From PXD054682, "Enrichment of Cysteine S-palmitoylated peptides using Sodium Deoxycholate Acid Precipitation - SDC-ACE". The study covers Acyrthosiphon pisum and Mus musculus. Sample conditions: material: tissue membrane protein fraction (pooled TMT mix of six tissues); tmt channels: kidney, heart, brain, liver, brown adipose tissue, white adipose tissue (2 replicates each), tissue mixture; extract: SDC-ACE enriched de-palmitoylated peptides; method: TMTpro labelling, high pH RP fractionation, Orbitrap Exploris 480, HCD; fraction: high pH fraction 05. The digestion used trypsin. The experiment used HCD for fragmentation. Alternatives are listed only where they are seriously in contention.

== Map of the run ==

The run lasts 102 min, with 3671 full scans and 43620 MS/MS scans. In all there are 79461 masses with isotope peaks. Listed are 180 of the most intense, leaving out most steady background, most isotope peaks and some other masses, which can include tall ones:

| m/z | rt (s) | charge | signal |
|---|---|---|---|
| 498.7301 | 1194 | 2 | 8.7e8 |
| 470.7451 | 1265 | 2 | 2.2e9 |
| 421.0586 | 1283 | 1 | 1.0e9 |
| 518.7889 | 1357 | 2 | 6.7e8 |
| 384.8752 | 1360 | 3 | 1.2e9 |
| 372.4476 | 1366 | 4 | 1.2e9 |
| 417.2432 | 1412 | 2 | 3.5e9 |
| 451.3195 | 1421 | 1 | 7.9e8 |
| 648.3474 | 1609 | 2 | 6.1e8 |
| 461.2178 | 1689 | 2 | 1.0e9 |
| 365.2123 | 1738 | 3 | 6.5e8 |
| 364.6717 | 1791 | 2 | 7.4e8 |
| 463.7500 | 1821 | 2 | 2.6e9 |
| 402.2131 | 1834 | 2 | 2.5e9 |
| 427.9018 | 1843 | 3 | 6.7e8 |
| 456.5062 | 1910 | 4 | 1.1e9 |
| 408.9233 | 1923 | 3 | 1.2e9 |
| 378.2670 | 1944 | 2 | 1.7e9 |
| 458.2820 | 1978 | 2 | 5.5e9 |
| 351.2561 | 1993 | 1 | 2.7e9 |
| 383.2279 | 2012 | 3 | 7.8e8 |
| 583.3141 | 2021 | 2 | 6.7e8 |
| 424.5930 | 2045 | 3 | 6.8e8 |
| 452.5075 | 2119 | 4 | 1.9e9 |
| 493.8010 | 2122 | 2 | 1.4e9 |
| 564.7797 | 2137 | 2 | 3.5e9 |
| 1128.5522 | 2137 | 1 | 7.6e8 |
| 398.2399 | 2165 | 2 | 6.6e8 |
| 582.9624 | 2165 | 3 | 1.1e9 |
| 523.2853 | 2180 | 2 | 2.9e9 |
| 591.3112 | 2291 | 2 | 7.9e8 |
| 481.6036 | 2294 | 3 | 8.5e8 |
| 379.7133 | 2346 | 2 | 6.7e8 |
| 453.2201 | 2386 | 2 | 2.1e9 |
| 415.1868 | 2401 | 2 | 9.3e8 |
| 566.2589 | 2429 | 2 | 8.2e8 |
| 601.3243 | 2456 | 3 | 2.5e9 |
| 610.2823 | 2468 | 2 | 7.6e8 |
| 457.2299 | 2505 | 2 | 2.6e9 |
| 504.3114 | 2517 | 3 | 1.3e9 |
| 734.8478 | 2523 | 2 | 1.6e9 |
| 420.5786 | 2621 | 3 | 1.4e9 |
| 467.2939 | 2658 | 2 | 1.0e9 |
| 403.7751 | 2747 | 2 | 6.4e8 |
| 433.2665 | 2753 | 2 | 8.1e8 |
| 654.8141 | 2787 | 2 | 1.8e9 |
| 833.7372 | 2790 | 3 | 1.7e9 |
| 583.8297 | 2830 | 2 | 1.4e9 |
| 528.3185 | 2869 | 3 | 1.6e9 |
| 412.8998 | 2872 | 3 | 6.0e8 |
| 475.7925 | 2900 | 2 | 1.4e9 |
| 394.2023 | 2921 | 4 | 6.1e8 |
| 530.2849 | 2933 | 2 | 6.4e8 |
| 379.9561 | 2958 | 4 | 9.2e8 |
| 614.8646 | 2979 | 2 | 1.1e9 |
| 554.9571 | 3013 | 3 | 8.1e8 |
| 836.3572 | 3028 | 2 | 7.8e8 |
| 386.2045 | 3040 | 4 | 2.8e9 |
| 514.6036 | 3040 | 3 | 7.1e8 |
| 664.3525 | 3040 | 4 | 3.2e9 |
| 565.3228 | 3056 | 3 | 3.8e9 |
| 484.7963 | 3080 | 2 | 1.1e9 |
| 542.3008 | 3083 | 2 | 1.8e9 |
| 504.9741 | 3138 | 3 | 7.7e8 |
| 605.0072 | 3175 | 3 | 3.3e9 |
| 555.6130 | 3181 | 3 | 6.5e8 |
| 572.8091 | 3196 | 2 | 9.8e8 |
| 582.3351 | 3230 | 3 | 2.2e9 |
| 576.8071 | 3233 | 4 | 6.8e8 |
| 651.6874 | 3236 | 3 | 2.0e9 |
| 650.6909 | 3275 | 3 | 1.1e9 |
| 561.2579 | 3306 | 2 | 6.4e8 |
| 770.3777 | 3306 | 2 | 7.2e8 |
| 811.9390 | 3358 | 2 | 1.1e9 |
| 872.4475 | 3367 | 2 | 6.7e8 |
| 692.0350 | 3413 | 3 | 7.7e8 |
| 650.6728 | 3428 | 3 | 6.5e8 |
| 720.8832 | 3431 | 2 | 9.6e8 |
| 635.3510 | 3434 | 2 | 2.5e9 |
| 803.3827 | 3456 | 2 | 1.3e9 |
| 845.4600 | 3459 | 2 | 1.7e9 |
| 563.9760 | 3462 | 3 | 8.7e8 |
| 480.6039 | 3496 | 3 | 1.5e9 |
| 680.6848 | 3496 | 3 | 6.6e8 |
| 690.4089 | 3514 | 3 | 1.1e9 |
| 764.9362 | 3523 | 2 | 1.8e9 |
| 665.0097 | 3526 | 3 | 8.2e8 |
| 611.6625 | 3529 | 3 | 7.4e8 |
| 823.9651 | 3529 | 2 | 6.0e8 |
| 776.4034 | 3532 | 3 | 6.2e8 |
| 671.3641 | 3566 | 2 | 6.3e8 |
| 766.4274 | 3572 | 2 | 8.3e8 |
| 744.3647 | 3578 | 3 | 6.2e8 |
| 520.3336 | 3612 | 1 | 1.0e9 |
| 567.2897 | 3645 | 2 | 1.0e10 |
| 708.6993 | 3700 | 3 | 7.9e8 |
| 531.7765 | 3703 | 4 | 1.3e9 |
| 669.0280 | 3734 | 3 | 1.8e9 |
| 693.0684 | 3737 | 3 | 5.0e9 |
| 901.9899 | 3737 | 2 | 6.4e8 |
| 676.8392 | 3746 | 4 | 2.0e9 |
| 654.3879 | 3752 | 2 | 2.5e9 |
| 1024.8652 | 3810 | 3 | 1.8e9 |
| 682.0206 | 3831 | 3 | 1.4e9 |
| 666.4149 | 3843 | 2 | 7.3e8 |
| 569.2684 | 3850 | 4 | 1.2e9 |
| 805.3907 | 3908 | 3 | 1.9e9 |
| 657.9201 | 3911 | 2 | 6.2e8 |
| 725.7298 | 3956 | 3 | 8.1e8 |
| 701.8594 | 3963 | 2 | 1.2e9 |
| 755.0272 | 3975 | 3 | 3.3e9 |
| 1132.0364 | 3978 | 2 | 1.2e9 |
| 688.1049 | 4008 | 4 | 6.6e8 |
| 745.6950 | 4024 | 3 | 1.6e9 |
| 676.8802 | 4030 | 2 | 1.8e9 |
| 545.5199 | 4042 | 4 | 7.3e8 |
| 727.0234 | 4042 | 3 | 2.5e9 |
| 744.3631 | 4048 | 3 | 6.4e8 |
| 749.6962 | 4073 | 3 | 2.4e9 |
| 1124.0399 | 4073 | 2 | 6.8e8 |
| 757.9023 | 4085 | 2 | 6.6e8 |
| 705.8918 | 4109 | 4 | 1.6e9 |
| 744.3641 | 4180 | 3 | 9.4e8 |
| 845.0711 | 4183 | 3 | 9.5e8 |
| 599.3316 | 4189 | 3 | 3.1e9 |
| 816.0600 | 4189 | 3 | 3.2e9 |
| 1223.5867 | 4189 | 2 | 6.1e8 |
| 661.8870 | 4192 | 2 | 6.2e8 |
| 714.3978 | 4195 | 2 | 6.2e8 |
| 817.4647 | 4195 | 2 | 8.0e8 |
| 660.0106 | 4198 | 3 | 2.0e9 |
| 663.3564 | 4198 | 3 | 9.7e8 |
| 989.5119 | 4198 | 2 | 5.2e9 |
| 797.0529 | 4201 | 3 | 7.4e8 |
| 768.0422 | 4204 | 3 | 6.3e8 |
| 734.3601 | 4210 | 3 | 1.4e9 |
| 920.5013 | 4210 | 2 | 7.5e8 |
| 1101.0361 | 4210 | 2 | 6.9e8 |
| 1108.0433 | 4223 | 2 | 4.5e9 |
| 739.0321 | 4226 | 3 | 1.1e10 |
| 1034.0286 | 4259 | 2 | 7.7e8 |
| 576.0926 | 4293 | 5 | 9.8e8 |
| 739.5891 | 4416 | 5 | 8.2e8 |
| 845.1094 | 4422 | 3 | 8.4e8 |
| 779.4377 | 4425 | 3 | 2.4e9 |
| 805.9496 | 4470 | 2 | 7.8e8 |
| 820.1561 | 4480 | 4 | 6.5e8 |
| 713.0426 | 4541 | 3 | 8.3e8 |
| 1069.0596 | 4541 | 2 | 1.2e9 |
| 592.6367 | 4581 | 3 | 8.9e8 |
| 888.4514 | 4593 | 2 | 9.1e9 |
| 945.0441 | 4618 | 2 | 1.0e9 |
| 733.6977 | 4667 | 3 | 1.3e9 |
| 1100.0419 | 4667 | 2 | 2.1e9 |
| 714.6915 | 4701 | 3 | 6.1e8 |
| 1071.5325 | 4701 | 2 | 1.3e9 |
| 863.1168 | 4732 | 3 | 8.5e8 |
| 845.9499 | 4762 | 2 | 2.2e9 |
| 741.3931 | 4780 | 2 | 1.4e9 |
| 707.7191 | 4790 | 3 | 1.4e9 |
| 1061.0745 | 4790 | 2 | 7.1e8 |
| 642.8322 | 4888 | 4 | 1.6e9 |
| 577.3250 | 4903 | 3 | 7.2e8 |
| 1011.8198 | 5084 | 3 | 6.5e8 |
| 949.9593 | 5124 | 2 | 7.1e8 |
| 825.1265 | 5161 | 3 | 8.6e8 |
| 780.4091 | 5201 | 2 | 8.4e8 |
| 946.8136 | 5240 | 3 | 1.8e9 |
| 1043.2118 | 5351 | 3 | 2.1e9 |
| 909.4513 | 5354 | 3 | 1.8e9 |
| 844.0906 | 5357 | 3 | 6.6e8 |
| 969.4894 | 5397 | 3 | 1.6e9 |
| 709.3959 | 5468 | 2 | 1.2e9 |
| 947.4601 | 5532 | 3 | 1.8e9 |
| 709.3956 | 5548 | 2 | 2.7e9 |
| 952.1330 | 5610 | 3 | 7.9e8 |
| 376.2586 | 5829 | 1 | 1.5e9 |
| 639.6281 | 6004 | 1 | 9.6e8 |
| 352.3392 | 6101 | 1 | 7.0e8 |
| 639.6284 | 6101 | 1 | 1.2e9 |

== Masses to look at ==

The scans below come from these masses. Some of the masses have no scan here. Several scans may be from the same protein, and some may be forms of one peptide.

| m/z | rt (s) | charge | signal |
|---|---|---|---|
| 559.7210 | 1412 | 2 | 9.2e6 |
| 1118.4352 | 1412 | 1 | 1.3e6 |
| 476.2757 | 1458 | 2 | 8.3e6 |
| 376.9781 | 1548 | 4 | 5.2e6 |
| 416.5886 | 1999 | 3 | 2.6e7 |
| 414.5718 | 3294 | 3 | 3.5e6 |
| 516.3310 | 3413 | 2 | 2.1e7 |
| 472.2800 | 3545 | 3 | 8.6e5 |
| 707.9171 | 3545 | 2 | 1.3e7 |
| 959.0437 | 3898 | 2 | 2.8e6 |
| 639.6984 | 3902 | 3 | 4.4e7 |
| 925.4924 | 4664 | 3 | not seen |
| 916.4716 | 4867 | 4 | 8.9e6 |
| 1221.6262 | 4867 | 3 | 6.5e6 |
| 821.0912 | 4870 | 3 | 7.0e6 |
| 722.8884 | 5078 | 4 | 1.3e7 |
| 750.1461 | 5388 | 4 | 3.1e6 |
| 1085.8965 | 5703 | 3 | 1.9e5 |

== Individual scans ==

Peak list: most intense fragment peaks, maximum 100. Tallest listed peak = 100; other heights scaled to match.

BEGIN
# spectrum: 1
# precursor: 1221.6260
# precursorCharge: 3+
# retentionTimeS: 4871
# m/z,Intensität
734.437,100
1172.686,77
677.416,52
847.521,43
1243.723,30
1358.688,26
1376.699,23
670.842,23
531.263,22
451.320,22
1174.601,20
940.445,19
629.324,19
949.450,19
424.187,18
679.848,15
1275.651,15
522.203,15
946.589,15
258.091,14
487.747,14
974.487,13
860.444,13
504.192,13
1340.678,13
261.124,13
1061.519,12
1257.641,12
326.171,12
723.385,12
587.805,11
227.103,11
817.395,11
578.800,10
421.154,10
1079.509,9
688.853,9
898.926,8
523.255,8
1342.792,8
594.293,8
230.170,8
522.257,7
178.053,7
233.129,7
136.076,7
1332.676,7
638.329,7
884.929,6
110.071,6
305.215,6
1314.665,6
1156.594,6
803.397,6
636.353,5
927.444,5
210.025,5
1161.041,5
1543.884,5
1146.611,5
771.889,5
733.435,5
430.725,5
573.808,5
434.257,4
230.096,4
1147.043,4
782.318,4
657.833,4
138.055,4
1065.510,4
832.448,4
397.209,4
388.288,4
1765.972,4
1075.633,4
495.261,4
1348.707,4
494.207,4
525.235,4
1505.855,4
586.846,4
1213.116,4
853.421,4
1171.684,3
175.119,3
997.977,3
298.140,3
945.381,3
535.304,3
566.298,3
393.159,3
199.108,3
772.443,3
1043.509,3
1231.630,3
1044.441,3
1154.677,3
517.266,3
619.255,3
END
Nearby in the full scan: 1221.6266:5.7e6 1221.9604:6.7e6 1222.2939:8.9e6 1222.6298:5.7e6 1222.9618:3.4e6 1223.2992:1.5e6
Call: [TMTpro]-ETTSHNSLTTPC[Carbamidomethyl]YTPYYVAPEVLGPEK[TMTpro]
Estimated confidence: 99%
Other candidates: nothing close
Annotated peaks:
m/z 451.320: y1
m/z 677.416: y3
m/z 734.437: y4
m/z 847.521: y5
m/z 946.589: y6
m/z 1075.633: y7
m/z 1172.686: y8
m/z 586.846: y8^2
m/z 1243.723: y9
m/z 1342.792: y10
m/z 1505.855: y11
m/z 1765.972: y13
m/z 434.257: b1
m/z 535.304: b2
m/z 636.353: b3
m/z 723.385: b4
m/z 860.444: b5
m/z 430.725: b5^2
m/z 974.487: b6
m/z 487.747: b6^2
m/z 1061.519: b7
m/z 531.263: b7^2
m/z 1174.601: b8
m/z 587.805: b8^2
m/z 1275.651: b9
m/z 638.329: b9^2
m/z 1376.699: b10
m/z 688.853: b10^2
m/z 817.395: b12^2
m/z 898.926: b13^2
m/z 949.450: b14^2
m/z 997.977: b15^2
m/z 1079.509: b16^2
m/z 1161.041: b17^2
m/z 1154.677: y8-H2O
m/z 1043.509: b7-H2O
m/z 522.257: b7-H2O^2
m/z 1156.594: b8-H2O
m/z 578.800: b8-H2O^2
m/z 1257.641: b9-H2O
m/z 629.324: b9-H2O^2
m/z 1358.688: b10-H2O
m/z 679.848: b10-H2O^2
m/z 940.445: b14-H2O^2
m/z 832.448: a5
m/z 1146.611: a8
m/z 1348.707: a10
m/z 199.108: int. TP
m/z 227.103: int. PE
m/z 230.096: int. PC[Carbamidomethyl]-CO
m/z 233.129: int. PY-CO
m/z 258.091: int. PC[Carbamidomethyl]
m/z 261.124: int. PY
m/z 298.140: int. APE
m/z 326.171: int. PEV
m/z 397.209: int. VAPE
m/z 421.154: int. PC[Carbamidomethyl]Y
m/z 424.187: int. PYY
m/z 522.203: int. TPC[Carbamidomethyl]Y
m/z 523.255: int. PYYV
m/z 525.235: int. YTPY
m/z 594.293: int. PYYVA
m/z 619.255: int. PC[Carbamidomethyl]YTP
m/z 782.318: int. PC[Carbamidomethyl]YTPY
m/z 110.071: imm H
m/z 136.076: imm Y
m/z 305.215: cleaved tag

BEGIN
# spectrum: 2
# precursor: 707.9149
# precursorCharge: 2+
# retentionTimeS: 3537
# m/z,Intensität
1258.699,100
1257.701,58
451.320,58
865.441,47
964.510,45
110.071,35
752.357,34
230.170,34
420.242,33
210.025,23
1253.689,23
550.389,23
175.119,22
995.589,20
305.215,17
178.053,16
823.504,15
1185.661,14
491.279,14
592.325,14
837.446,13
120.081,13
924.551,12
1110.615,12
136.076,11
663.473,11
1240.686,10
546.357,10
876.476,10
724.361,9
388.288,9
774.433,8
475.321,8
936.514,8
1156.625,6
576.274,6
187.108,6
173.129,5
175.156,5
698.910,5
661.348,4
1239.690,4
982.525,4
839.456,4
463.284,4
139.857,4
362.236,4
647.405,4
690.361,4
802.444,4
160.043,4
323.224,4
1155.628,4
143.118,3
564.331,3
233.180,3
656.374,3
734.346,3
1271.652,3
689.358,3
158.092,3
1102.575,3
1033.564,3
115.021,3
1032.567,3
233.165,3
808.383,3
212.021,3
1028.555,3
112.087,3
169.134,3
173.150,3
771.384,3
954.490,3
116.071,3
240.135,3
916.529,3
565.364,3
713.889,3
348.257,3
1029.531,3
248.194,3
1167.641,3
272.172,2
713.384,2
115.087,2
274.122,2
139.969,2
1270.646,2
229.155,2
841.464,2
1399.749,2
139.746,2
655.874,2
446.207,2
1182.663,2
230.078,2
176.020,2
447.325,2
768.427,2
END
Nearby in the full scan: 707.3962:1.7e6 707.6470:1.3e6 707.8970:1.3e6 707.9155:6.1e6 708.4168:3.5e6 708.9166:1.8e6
Call: [TMTpro]-DATC[Carbamidomethyl]LVK[TMTpro]
Estimated confidence: 99%
Other candidates: nothing close
Annotated peaks:
m/z 451.320: y1
m/z 550.389: y2
m/z 663.473: y3
m/z 823.504: y4
m/z 924.551: y5
m/z 995.589: y6
m/z 420.242: b1
m/z 491.279: b2
m/z 592.325: b3
m/z 752.357: b4
m/z 865.441: b5
m/z 964.510: b6
m/z 734.346: b4-H2O
m/z 463.284: a2
m/z 564.331: a3
m/z 724.361: a4
m/z 837.446: a5
m/z 936.514: a6
m/z 698.910: p-H2O^2
m/z 446.207: int. ATC[Carbamidomethyl]L
m/z 305.215: cleaved tag

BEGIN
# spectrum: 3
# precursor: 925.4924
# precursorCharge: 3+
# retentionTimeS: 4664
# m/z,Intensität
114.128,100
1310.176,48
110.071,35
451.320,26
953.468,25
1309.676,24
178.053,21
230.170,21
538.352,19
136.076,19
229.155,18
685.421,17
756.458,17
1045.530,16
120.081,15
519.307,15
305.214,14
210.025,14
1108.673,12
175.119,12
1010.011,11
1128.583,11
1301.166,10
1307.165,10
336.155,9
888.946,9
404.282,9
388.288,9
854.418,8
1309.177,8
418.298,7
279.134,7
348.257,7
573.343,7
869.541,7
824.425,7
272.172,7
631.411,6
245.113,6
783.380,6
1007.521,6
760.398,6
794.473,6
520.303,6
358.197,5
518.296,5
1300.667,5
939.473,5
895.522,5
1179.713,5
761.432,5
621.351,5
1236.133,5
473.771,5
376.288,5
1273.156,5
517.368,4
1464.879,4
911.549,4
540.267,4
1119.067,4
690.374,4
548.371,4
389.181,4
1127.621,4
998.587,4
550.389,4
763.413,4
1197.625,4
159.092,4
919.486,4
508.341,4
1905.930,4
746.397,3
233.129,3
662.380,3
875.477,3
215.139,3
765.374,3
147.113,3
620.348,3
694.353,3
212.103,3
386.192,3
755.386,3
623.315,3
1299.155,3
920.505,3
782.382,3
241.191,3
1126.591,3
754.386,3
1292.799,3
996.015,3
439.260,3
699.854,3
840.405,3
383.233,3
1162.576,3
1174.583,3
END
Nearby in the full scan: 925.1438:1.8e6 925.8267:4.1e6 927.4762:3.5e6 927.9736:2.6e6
Call: [TMTpro]-VDLENRC[Carbamidomethyl]QSLQEELAFSK[TMTpro]
Estimated confidence: 99%
Other candidates: nothing close
Annotated peaks:
m/z 451.320: y1
m/z 538.352: y2
m/z 685.421: y3
m/z 756.458: y4
m/z 869.541: y5
m/z 998.587: y6
m/z 1127.621: y7
m/z 1007.521: y14^2
m/z 1128.583: y16^2
m/z 404.282: b1
m/z 519.307: b2
m/z 761.432: b4
m/z 875.477: b5
m/z 760.398: b10^2
m/z 824.425: b11^2
m/z 888.946: b12^2
m/z 1905.930: b13
m/z 953.468: b13^2
m/z 1010.011: b14^2
m/z 1045.530: b15^2
m/z 1119.067: b16^2
m/z 1162.576: b17^2
m/z 1174.583: b7-NH3
m/z 376.288: a1
m/z 919.486: p-H2O^3
m/z 120.081: imm F
m/z 305.214: cleaved tag

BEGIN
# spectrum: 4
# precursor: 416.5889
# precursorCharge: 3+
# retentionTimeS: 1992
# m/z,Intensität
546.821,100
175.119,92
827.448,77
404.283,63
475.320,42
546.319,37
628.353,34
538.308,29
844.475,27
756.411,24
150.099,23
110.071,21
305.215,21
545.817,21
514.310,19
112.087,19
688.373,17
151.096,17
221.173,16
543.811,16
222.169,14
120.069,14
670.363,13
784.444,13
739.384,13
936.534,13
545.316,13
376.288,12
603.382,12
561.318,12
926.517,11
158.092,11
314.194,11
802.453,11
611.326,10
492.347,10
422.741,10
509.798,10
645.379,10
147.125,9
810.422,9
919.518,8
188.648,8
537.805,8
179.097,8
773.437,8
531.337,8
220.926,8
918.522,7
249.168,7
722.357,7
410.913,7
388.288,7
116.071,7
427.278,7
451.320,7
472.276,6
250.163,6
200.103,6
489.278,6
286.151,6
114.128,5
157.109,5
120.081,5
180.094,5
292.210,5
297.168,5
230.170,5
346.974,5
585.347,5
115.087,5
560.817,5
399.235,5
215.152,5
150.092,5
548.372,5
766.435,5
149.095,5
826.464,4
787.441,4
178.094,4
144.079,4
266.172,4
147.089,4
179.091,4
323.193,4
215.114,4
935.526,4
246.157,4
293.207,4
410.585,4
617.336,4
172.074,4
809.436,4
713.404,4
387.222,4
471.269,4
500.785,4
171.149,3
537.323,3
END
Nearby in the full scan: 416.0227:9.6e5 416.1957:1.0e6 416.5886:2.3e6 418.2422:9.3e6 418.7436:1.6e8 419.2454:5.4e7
Call: [TMTpro]-VAQNSIRR
Estimated confidence: 99%
Other candidates: nothing close
Annotated peaks:
m/z 175.119: y1
m/z 531.337: y4
m/z 266.172: y4^2
m/z 645.379: y5
m/z 323.193: y5^2
m/z 773.437: y6
m/z 387.222: y6^2
m/z 844.475: y7
m/z 422.741: y7^2
m/z 404.283: b1
m/z 475.320: b2
m/z 603.382: b3
m/z 537.323: b7^2
m/z 157.109: y1-H2O
m/z 158.092: y1-NH3
m/z 314.194: y2-NH3
m/z 427.278: y3-NH3
m/z 514.310: y4-NH3
m/z 628.353: y5-NH3
m/z 756.411: y6-NH3
m/z 826.464: y7-H2O
m/z 827.448: y7-NH3
m/z 376.288: a1
m/z 410.585: p-H2O^3
m/z 410.913: p-NH3^3
m/z 471.269: int. NSIR
m/z 112.087: imm R-NH3
m/z 305.215: cleaved tag

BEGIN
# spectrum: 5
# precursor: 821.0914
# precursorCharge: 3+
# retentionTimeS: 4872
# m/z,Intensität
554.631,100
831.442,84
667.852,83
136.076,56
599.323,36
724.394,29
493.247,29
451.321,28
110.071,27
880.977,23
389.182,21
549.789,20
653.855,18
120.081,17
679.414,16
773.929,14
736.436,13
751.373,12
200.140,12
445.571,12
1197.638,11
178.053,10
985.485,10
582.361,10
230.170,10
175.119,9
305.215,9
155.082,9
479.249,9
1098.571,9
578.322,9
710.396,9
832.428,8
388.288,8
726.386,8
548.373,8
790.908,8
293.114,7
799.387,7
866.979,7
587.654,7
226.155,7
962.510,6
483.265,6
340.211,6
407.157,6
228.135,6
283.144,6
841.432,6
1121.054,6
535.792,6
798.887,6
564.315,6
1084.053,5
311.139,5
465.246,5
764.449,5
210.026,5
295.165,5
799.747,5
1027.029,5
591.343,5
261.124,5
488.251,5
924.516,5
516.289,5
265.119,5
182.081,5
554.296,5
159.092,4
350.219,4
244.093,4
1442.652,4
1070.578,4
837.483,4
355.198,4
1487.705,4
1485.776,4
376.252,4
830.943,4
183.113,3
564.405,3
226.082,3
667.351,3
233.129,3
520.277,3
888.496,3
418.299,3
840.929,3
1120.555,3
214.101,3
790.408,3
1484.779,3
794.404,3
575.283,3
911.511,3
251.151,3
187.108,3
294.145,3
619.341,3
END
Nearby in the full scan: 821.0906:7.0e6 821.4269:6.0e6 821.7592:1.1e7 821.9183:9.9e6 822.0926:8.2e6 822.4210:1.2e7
Call: [TMTpro]-ASQC[Carbamidomethyl]PHIVHIVDVYENLY
Estimated confidence: 99%
Other candidates: nothing close
Annotated peaks:
m/z 182.081: y1
m/z 295.165: y2
m/z 376.252: b1
m/z 591.343: b3
m/z 751.373: b4
m/z 985.485: b6
m/z 493.247: b6^2
m/z 1098.571: b7
m/z 549.789: b7^2
m/z 1197.638: b8
m/z 599.323: b8^2
m/z 667.852: b9^2
m/z 724.394: b10^2
m/z 773.929: b11^2
m/z 831.442: b12^2
m/z 880.977: b13^2
m/z 962.510: b14^2
m/z 1027.029: b15^2
m/z 1084.053: b16^2
m/z 1070.578: a7
m/z 200.140: int. NL-CO
m/z 226.082: int. EN-H2O
m/z 228.135: int. NL
m/z 244.093: int. EN
m/z 251.151: int. HI
m/z 265.119: int. YE-CO
m/z 293.114: int. YE
m/z 350.219: int. HIV
m/z 407.157: int. YEN
m/z 465.246: int. HIVD
m/z 110.071: imm H
m/z 136.076: imm Y
m/z 305.215: cleaved tag

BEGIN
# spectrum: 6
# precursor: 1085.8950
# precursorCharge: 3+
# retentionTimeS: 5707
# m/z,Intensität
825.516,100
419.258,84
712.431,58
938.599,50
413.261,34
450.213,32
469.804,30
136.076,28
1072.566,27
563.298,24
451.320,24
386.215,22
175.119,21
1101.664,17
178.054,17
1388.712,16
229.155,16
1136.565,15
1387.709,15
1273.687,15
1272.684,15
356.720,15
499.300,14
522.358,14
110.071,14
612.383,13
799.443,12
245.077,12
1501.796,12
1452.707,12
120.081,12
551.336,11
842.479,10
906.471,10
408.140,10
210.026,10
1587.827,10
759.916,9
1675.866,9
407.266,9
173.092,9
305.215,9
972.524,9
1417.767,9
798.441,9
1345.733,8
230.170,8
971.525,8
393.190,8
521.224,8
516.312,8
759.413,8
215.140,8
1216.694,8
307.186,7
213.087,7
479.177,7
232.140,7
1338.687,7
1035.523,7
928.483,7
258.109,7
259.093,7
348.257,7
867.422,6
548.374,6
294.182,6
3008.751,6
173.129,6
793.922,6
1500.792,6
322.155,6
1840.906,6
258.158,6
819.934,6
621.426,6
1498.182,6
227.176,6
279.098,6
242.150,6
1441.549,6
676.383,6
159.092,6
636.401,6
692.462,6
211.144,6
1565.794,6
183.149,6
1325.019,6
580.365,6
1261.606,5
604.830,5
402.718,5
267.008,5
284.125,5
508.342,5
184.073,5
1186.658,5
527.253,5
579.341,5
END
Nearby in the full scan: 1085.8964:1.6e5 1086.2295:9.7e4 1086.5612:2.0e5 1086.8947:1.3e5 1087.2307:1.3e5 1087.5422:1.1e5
Call: [TMTpro]-NPPVILYDEATSSLDSITEETILGAM[Oxidation]R
Estimated confidence: 99%
Other candidates: nothing close
Annotated peaks:
m/z 175.119: y1
m/z 322.155: y2
m/z 393.190: y3
m/z 450.213: y4
m/z 563.298: y5
m/z 676.383: y6
m/z 906.471: y8
m/z 1035.523: y9
m/z 1136.565: y10
m/z 419.258: b1
m/z 516.312: b2
m/z 712.431: b4
m/z 825.516: b5
m/z 938.599: b6
m/z 1101.664: b7
m/z 1216.694: b8
m/z 1345.733: b9
m/z 258.158: y2-CH4SO
m/z 386.215: y4-CH4SO
m/z 499.300: y5-CH4SO
m/z 612.383: y6-CH4SO
m/z 759.413: y7-H2O
m/z 842.479: y8-CH4SO
m/z 1072.566: y10-CH4SO
m/z 1272.684: y12-CH4SO
m/z 1387.709: y13-CH4SO
m/z 1500.792: b11-NH3
m/z 1587.827: b12-NH3
m/z 173.092: int. AT
m/z 215.140: int. IT
m/z 227.176: int. IL
m/z 242.150: int. LGA
m/z 245.077: int. DE
m/z 259.093: int. EE
m/z 279.098: int. YD
m/z 294.182: int. PPV
m/z 407.266: int. PPVI
m/z 408.140: int. YDE
m/z 479.177: int. YDEA
m/z 521.224: int. LYDE
m/z 136.076: imm Y
m/z 305.215: cleaved tag
m/z 1273.687: y12-CH4SO iso1
m/z 1388.712: y13-CH4SO iso1

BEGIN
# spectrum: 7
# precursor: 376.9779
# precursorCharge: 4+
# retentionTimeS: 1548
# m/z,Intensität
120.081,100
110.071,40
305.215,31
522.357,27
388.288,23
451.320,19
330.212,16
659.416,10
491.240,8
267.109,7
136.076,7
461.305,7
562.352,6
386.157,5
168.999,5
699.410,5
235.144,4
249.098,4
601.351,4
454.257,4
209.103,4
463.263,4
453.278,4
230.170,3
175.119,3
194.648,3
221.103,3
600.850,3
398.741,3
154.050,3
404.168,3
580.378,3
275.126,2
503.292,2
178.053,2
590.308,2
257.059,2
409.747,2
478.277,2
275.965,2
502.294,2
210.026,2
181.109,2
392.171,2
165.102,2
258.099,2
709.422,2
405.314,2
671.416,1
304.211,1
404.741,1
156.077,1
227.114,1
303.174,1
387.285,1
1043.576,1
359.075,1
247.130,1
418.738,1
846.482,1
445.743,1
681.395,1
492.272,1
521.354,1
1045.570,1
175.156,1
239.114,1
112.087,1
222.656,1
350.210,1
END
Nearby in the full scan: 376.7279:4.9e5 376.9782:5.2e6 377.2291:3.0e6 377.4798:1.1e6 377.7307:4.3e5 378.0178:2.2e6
Call: FK[TMTpro]EHHAK[TMTpro]
Estimated confidence: 99%
Other candidates: nothing close
Annotated peaks:
m/z 451.320: y1
m/z 522.357: y2
m/z 659.416: y3
m/z 330.212: y3^2
m/z 398.741: y4^2
m/z 463.263: y5^2
m/z 453.278: y6^3
m/z 580.378: b2
m/z 709.422: b3
m/z 846.482: b4
m/z 492.272: b5^2
m/z 454.257: y5-H2O^2
m/z 181.109: int. HA-CO
m/z 209.103: int. HA
m/z 239.114: int. EH-CO
m/z 247.130: int. HH-CO
m/z 249.098: int. EH-H2O
m/z 267.109: int. EH
m/z 275.126: int. HH
m/z 386.157: int. EHH-H2O
m/z 404.168: int. EHH
m/z 562.352: int. K[TMTpro]E
m/z 699.410: int. K[TMTpro]EH
m/z 110.071: imm H
m/z 120.081: imm F
m/z 305.215: cleaved tag

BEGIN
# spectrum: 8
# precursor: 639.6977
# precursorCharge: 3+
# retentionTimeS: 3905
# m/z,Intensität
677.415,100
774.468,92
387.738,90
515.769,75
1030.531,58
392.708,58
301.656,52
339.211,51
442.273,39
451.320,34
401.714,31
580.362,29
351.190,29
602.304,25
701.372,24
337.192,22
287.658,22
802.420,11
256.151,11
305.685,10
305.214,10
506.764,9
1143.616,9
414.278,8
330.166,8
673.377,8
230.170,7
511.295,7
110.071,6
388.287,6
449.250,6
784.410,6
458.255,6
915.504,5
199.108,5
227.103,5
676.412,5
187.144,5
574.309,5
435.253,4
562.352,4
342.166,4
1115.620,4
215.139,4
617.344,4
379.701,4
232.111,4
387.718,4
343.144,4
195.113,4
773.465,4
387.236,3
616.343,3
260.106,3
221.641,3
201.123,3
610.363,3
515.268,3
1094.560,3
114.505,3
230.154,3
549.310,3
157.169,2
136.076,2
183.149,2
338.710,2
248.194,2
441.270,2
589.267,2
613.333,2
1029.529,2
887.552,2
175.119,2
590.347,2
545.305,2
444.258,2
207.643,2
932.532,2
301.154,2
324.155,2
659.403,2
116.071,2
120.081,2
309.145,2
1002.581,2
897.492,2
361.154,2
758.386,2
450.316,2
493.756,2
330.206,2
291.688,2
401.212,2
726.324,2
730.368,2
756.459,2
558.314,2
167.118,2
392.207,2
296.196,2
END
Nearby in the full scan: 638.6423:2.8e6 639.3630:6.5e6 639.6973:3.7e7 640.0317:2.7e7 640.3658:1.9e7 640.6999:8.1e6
Call: [TMTpro]-HC[Carbamidomethyl]VTLDLPPEK[TMTpro]
Estimated confidence: 99%
Other candidates: nothing close
Annotated peaks:
m/z 451.320: y1
m/z 580.362: y2
m/z 677.415: y3
m/z 339.211: y3^2
m/z 774.468: y4
m/z 387.738: y4^2
m/z 887.552: y5
m/z 1002.581: y6
m/z 442.273: b1
m/z 221.641: b1^2
m/z 602.304: b2
m/z 301.656: b2^2
m/z 701.372: b3
m/z 351.190: b3^2
m/z 802.420: b4
m/z 401.714: b4^2
m/z 915.504: b5
m/z 458.255: b5^2
m/z 1030.531: b6
m/z 515.769: b6^2
m/z 1143.616: b7
m/z 562.352: y2-H2O
m/z 659.403: y3-H2O
m/z 330.206: y3-H2O^2
m/z 756.459: y4-H2O
m/z 784.410: b4-H2O
m/z 392.708: b4-H2O^2
m/z 897.492: b5-H2O
m/z 449.250: b5-H2O^2
m/z 506.764: b6-H2O^2
m/z 414.278: a1
m/z 574.309: a2
m/z 673.377: a3
m/z 1115.620: a7
m/z 167.118: int. PP-CO
m/z 187.144: int. TL-CO
m/z 195.113: int. PP
m/z 199.108: int. PE-CO
m/z 201.123: int. VT
m/z 215.139: int. TL
m/z 227.103: int. PE
m/z 232.111: int. C[Carbamidomethyl]V-CO
m/z 260.106: int. C[Carbamidomethyl]V
m/z 324.155: int. PPE
m/z 330.166: int. TLD
m/z 343.144: int. C[Carbamidomethyl]VT-H2O
m/z 361.154: int. C[Carbamidomethyl]VT
m/z 110.071: imm H
m/z 305.214: cleaved tag

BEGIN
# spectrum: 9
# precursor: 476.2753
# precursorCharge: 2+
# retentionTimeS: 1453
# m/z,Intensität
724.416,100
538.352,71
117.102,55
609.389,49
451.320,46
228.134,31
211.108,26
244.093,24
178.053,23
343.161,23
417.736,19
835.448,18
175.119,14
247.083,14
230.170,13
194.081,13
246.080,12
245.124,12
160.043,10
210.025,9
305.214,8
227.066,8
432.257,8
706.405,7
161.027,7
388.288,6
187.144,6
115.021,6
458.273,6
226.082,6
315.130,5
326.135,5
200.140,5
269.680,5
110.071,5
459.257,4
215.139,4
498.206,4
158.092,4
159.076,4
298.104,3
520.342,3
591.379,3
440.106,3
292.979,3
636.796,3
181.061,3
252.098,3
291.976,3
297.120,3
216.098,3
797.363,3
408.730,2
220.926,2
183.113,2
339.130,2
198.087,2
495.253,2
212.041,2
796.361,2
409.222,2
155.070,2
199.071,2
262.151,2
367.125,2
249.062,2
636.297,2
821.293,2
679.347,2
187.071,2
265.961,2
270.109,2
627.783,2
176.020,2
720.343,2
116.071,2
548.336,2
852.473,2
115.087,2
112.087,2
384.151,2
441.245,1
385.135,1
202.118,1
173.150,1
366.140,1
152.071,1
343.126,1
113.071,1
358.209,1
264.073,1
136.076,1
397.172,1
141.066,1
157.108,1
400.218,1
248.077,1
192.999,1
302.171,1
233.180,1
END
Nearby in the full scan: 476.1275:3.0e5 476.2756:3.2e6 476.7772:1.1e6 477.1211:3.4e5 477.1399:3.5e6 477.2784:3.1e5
Call: AVGDASK[TMTpro]
Estimated confidence: 80%
Other candidates: anything else, probability 20%
Annotated peaks:
m/z 451.320: y1
m/z 538.352: y2
m/z 609.389: y3
m/z 724.416: y4
m/z 228.134: b3
m/z 343.161: b4
m/z 520.342: y2-H2O
m/z 591.379: y3-H2O
m/z 706.405: y4-H2O
m/z 200.140: a3
m/z 141.066: int. AS-H2O
m/z 159.076: int. AS
m/z 187.071: int. DA
m/z 244.093: int. GDA
m/z 305.214: cleaved tag

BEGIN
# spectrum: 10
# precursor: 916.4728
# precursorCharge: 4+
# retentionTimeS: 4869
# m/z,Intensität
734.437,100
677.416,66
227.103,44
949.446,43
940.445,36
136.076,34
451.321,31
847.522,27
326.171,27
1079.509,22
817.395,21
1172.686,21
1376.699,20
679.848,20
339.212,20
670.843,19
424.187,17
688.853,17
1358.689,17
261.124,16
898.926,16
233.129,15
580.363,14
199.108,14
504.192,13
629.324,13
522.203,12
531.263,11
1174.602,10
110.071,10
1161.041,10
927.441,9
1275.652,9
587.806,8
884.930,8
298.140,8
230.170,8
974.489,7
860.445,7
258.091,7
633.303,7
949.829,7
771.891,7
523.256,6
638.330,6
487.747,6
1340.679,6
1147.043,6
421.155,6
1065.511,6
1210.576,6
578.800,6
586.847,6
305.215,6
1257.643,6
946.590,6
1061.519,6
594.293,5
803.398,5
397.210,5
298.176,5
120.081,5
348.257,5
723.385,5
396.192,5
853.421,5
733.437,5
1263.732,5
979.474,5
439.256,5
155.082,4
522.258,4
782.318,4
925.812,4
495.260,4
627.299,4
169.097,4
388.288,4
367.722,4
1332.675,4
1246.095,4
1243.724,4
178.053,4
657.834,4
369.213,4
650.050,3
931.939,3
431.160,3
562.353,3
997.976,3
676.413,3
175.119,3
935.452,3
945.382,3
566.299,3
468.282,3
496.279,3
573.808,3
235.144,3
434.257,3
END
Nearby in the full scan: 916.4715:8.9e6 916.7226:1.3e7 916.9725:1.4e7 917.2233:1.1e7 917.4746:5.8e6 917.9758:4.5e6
Same neutral mass as scan 1, at another charge and at about the same time. Shared peaks include that scan's y1, y3, y4, y5, y6, y8, y8^2 and y9.
Call: [TMTpro]-ETTSHNSLTTPC[Carbamidomethyl]YTPYYVAPEVLGPEK[TMTpro]
Estimated confidence: 99%
Other candidates: nothing close
Annotated peaks:
m/z 451.321: y1
m/z 580.363: y2
m/z 677.416: y3
m/z 339.212: y3^2
m/z 734.437: y4
m/z 367.722: y4^2
m/z 847.522: y5
m/z 946.590: y6
m/z 1172.686: y8
m/z 586.847: y8^2
m/z 1243.724: y9
m/z 434.257: b1
m/z 723.385: b4
m/z 860.445: b5
m/z 974.489: b6
m/z 487.747: b6^2
m/z 1061.519: b7
m/z 531.263: b7^2
m/z 1174.602: b8
m/z 587.806: b8^2
m/z 1275.652: b9
m/z 638.330: b9^2
m/z 1376.699: b10
m/z 688.853: b10^2
m/z 817.395: b12^2
m/z 898.926: b13^2
m/z 949.446: b14^2
m/z 997.976: b15^2
m/z 1079.509: b16^2
m/z 1161.041: b17^2
m/z 1210.576: b18^2
m/z 1246.095: b19^2
m/z 562.353: y2-H2O
m/z 522.258: b7-H2O^2
m/z 578.800: b8-H2O^2
m/z 1257.643: b9-H2O
m/z 629.324: b9-H2O^2
m/z 1358.689: b10-H2O
m/z 679.848: b10-H2O^2
m/z 940.445: b14-H2O^2
m/z 155.082: int. GP
m/z 169.097: int. AP
m/z 199.108: int. TP
m/z 227.103: int. PE
m/z 233.129: int. PY-CO
m/z 258.091: int. PC[Carbamidomethyl]
m/z 261.124: int. PY
m/z 298.140: int. APE
m/z 326.171: int. PEV
m/z 397.210: int. VAPE
m/z 421.155: int. PC[Carbamidomethyl]Y
m/z 424.187: int. PYY
m/z 439.256: int. PEVL
m/z 496.279: int. PEVLG
m/z 522.203: int. TPC[Carbamidomethyl]Y
m/z 523.256: int. PYYV
m/z 594.293: int. PYYVA
m/z 782.318: int. PC[Carbamidomethyl]YTPY
m/z 110.071: imm H
m/z 136.076: imm Y
m/z 305.215: cleaved tag

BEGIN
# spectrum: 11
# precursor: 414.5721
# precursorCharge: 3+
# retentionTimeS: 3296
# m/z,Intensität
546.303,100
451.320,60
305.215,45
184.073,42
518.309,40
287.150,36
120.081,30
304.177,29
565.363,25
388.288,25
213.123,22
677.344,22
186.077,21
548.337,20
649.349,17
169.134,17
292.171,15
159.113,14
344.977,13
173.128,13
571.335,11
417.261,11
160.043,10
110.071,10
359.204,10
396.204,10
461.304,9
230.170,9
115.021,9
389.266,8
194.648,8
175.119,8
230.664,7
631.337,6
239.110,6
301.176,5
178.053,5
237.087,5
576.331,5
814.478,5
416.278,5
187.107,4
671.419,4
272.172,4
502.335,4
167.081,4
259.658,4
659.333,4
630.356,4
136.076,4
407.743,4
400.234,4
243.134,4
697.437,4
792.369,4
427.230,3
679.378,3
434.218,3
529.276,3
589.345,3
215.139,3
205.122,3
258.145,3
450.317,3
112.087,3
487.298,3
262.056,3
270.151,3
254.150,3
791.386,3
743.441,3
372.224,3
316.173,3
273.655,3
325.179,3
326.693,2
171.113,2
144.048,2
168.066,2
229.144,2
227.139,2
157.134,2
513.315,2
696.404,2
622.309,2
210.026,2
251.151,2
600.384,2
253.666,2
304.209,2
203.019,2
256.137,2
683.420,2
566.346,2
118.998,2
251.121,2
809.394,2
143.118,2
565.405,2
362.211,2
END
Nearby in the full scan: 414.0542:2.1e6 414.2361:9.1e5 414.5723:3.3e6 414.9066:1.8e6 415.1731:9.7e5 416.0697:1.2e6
Call: FRIEMNK[TMTpro]
Estimated confidence: 95%
Other candidates: nothing close
Annotated peaks:
m/z 451.320: y1
m/z 565.363: y2
m/z 696.404: y3
m/z 304.177: b2
m/z 417.261: b3
m/z 546.303: b4
m/z 273.655: b4^2
m/z 677.344: b5
m/z 791.386: b6
m/z 548.337: y2-NH3
m/z 679.378: y3-NH3
m/z 287.150: b2-NH3
m/z 400.234: b3-NH3
m/z 529.276: b4-NH3
m/z 659.333: b5-H2O
m/z 389.266: a3
m/z 518.309: a4
m/z 649.349: a5
m/z 112.087: imm R-NH3
m/z 120.081: imm F
m/z 305.215: cleaved tag

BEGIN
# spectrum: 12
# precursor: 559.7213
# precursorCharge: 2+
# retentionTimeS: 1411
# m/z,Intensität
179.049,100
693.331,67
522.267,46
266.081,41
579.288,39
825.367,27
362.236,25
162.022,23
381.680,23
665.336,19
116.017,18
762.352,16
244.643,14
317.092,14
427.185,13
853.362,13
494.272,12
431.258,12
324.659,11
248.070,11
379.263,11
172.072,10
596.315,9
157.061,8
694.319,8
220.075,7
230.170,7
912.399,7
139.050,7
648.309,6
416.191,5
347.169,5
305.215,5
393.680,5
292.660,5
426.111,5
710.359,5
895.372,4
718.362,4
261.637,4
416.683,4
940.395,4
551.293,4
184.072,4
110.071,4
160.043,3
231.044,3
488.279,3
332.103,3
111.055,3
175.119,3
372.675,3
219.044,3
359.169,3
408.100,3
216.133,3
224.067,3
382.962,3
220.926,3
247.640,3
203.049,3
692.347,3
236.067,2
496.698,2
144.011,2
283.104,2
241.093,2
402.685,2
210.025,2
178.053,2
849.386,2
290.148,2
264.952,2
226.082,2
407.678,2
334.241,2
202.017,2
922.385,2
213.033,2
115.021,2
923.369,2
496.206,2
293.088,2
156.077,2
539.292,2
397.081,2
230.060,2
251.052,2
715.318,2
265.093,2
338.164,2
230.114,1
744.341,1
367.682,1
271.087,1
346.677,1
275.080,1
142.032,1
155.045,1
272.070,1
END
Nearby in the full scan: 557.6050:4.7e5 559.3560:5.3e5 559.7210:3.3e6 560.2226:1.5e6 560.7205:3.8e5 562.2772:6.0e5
Call: [TMTpro]-GC[Carbamidomethyl]GNC[Carbamidomethyl]SC[Carbamidomethyl]
Estimated confidence: 85%
Other candidates: anything else, probability 15%
Annotated peaks:
m/z 179.049: y1
m/z 266.081: y2
m/z 426.111: y3
m/z 362.236: b1
m/z 522.267: b2
m/z 579.288: b3
m/z 693.331: b4
m/z 853.362: b5
m/z 940.395: b6
m/z 248.070: y2-H2O
m/z 408.100: y3-H2O
m/z 922.385: b6-H2O
m/z 923.369: b6-NH3
m/z 334.241: a1
m/z 494.272: a2
m/z 551.293: a3
m/z 665.336: a4
m/z 825.367: a5
m/z 912.399: a6
m/z 172.072: int. GN
m/z 275.080: int. NC[Carbamidomethyl]
m/z 332.103: int. C[Carbamidomethyl]GN
m/z 305.215: cleaved tag

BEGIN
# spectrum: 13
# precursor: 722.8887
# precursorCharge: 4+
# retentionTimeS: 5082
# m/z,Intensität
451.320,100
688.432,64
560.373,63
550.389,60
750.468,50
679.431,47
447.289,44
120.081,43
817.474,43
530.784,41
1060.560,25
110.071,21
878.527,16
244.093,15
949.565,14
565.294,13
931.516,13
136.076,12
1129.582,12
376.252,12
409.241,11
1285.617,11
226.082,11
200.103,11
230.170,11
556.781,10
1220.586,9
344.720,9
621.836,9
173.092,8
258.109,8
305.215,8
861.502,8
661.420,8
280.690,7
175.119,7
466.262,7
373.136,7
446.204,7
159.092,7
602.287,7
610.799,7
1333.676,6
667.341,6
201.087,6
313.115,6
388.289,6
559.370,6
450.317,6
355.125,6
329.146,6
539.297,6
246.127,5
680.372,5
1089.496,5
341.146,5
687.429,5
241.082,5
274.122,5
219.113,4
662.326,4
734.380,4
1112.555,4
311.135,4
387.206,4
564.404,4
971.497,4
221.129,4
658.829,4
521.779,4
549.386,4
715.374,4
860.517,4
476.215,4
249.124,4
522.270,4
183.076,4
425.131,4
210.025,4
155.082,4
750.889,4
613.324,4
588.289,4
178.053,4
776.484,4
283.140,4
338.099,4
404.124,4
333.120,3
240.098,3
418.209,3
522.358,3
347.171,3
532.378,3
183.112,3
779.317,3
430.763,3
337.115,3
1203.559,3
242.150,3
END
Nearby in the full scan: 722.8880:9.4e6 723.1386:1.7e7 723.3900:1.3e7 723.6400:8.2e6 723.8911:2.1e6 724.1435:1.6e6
Call: [TMTpro]-AALQENEC[Carbamidomethyl]LLASSTFAQAEVK[TMTpro]
Estimated confidence: 99%
Other candidates: nothing close
Annotated peaks:
m/z 451.320: y1
m/z 550.389: y2
m/z 679.431: y3
m/z 750.468: y4
m/z 878.527: y5
m/z 949.565: y6
m/z 376.252: b1
m/z 447.289: b2
m/z 560.373: b3
m/z 688.432: b4
m/z 817.474: b5
m/z 931.516: b6
m/z 1060.560: b7
m/z 1220.586: b8
m/z 1333.676: b9
m/z 661.420: y3-H2O
m/z 860.517: y5-H2O
m/z 861.502: y5-NH3
m/z 430.763: y5-H2O^2
m/z 1203.559: b8-NH3
m/z 532.378: a3
m/z 173.092: int. AE-CO
m/z 183.076: int. AE-H2O
m/z 200.103: int. AQ
m/z 201.087: int. AE
m/z 219.113: int. FA
m/z 221.129: int. TF-CO
m/z 226.082: int. EN-H2O
m/z 240.098: int. QE-H2O
m/z 242.150: int. LQ
m/z 244.093: int. EN
m/z 246.127: int. C[Carbamidomethyl]L-CO
m/z 249.124: int. TF
m/z 258.109: int. QE
m/z 274.122: int. C[Carbamidomethyl]L
m/z 311.135: int. QAE-H2O
m/z 329.146: int. QAE
m/z 347.171: int. FAQ
m/z 355.125: int. ENE-H2O
m/z 373.136: int. ENE
m/z 387.206: int. C[Carbamidomethyl]LL
m/z 404.124: int. NEC[Carbamidomethyl]
m/z 418.209: int. FAQA
m/z 120.081: imm F
m/z 305.215: cleaved tag

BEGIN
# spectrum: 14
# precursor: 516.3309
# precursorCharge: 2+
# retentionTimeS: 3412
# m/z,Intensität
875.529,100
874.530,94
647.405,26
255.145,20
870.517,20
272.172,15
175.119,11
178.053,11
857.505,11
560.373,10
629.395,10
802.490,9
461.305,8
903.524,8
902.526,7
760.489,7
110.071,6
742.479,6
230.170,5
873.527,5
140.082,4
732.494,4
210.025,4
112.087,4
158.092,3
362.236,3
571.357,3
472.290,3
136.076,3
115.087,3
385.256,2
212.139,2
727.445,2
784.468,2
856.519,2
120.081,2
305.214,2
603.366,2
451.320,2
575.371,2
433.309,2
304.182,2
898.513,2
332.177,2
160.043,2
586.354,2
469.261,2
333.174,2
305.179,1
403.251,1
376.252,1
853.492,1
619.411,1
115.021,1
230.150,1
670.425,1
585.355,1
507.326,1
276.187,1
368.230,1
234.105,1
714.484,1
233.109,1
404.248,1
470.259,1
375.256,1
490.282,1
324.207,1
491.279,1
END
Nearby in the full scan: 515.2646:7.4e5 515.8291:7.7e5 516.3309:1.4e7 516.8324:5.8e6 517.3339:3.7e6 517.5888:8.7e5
Call: [TMTpro]-GVVSIPR
Estimated confidence: 99%
Other candidates: nothing close
Annotated peaks:
m/z 175.119: y1
m/z 272.172: y2
m/z 385.256: y3
m/z 472.290: y4
m/z 571.357: y5
m/z 670.425: y6
m/z 362.236: b1
m/z 461.305: b2
m/z 560.373: b3
m/z 647.405: b4
m/z 760.489: b5
m/z 158.092: y1-NH3
m/z 255.145: y2-NH3
m/z 368.230: y3-NH3
m/z 629.395: b4-H2O
m/z 742.479: b5-H2O
m/z 433.309: a2
m/z 619.411: a4
m/z 732.494: a5
m/z 507.326: p-H2O^2
m/z 112.087: imm R-NH3
m/z 305.214: cleaved tag

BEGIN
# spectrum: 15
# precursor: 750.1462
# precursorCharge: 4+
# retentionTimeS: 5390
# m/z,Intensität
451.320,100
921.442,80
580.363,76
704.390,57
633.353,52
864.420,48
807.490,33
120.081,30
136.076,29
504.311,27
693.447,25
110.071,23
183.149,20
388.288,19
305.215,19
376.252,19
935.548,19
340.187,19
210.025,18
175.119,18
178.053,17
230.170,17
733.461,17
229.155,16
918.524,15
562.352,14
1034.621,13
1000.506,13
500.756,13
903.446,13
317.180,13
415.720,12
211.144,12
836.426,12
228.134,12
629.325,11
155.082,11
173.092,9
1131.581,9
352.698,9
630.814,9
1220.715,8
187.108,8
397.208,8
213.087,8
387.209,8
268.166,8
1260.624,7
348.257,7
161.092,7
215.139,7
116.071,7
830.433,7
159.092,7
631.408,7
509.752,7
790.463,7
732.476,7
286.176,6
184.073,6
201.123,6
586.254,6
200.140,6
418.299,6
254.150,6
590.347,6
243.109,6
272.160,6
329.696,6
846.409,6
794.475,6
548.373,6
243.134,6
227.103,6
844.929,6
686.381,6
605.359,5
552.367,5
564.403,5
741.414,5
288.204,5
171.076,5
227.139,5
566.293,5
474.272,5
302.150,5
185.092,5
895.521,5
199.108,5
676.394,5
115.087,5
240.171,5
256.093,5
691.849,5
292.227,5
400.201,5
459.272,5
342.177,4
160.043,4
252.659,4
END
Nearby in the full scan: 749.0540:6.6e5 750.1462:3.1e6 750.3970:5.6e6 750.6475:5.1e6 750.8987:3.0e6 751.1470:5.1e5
Call: [TMTpro]-AQEAC[Carbamidomethyl]GPLEMDSALSVVQNLEK[TMTpro]
Estimated confidence: 99%
Other candidates: nothing close
Annotated peaks:
m/z 451.320: y1
m/z 580.363: y2
m/z 693.447: y3
m/z 807.490: y4
m/z 935.548: y5
m/z 1034.621: y6
m/z 1220.715: y8
m/z 376.252: b1
m/z 504.311: b2
m/z 633.353: b3
m/z 704.390: b4
m/z 864.420: b5
m/z 921.442: b6
m/z 1131.581: b8
m/z 1260.624: b9
m/z 562.352: y2-H2O
m/z 790.463: y4-NH3
m/z 918.524: y5-NH3
m/z 459.272: y5-H2O^2
m/z 686.381: b4-H2O
m/z 846.409: b5-H2O
m/z 348.257: a1
m/z 605.359: a3
m/z 676.394: a4
m/z 836.426: a5
m/z 155.082: int. GP
m/z 183.149: int. PL-CO
m/z 187.108: int. SV
m/z 200.140: int. VQ-CO
m/z 201.123: int. LS
m/z 211.144: int. PL
m/z 215.139: int. LE-CO
m/z 228.134: int. VQ
m/z 243.109: int. QN
m/z 243.134: int. LE
m/z 254.150: int. SAL-H2O
m/z 268.166: int. GPL
m/z 272.160: int. SAL
m/z 286.176: int. SVV
m/z 340.187: int. PLE
m/z 342.177: int. VQN
m/z 397.208: int. GPLE
m/z 586.254: int. PLEMD
m/z 305.215: cleaved tag

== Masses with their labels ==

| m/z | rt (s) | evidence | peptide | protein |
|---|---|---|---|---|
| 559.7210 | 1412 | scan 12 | [TMTpro]-GC[Carbamidomethyl]GNC[Carbamidomethyl]SC[Carbamidomethyl] | Abcb7 |
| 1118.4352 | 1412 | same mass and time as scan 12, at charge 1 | [TMTpro]-GC[Carbamidomethyl]GNC[Carbamidomethyl]SC[Carbamidomethyl] | Abcb7 |
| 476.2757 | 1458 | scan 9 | AVGDASK[TMTpro] (uncertain) | Tln1, if the peptide is right |
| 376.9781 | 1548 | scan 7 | FK[TMTpro]EHHAK[TMTpro] | Apob |
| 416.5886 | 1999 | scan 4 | [TMTpro]-VAQNSIRR | Abcb7 |
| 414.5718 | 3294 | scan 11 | FRIEMNK[TMTpro] | Abcb7 |
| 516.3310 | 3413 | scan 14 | [TMTpro]-GVVSIPR | Apob |
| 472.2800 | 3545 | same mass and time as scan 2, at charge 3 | [TMTpro]-DATC[Carbamidomethyl]LVK[TMTpro] | Esd |
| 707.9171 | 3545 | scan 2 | [TMTpro]-DATC[Carbamidomethyl]LVK[TMTpro] | Esd |
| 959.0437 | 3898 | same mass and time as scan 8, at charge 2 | [TMTpro]-HC[Carbamidomethyl]VTLDLPPEK[TMTpro] | Lrpprc |
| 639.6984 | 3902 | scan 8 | [TMTpro]-HC[Carbamidomethyl]VTLDLPPEK[TMTpro] | Lrpprc |
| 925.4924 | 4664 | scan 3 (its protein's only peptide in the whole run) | [TMTpro]-VDLENRC[Carbamidomethyl]QSLQEELAFSK[TMTpro] | Lmnb2 (rests on one peptide) |
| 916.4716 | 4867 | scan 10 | [TMTpro]-ETTSHNSLTTPC[Carbamidomethyl]YTPYYVAPEVLGPEK[TMTpro] | Mapkapk2 |
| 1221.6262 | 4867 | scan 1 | [TMTpro]-ETTSHNSLTTPC[Carbamidomethyl]YTPYYVAPEVLGPEK[TMTpro] | Mapkapk2 |
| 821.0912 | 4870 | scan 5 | [TMTpro]-ASQC[Carbamidomethyl]PHIVHIVDVYENLY | Mapkapk2 |
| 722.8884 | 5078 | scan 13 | [TMTpro]-AALQENEC[Carbamidomethyl]LLASSTFAQAEVK[TMTpro] | Lrpprc |
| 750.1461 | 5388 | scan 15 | [TMTpro]-AQEAC[Carbamidomethyl]GPLEMDSALSVVQNLEK[TMTpro] | Tln1 |
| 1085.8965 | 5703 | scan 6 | [TMTpro]-NPPVILYDEATSSLDSITEETILGAM[Oxidation]R | Abcb7 |

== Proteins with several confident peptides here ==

- Scans 1, 5 and 10: 2 peptides of MAP kinase-activated protein kinase 2 (Mapkapk2, P49138). These scans cover residues 97-114 and 199-225 of its 386 residues.
- Scans 4, 6, 11 and 12: 4 peptides of Iron-sulfur clusters transporter ABCB7, mitochondrial (Abcb7, Q61102). These scans cover residues 217-224, 318-324, 626-652 and 746-752 of its 752 residues.
- Scans 7 and 14: 2 peptides of Apolipoprotein B-100 (Apob, E9Q414). These scans cover residues 1122-1128 and 1690-1696 of its 4505 residues.
- Scans 8 and 13: 2 peptides of Leucine-rich PPR motif-containing protein, mitochondrial (Lrpprc, Q6PB66). These scans cover residues 378-388 and 492-512 of its 1392 residues.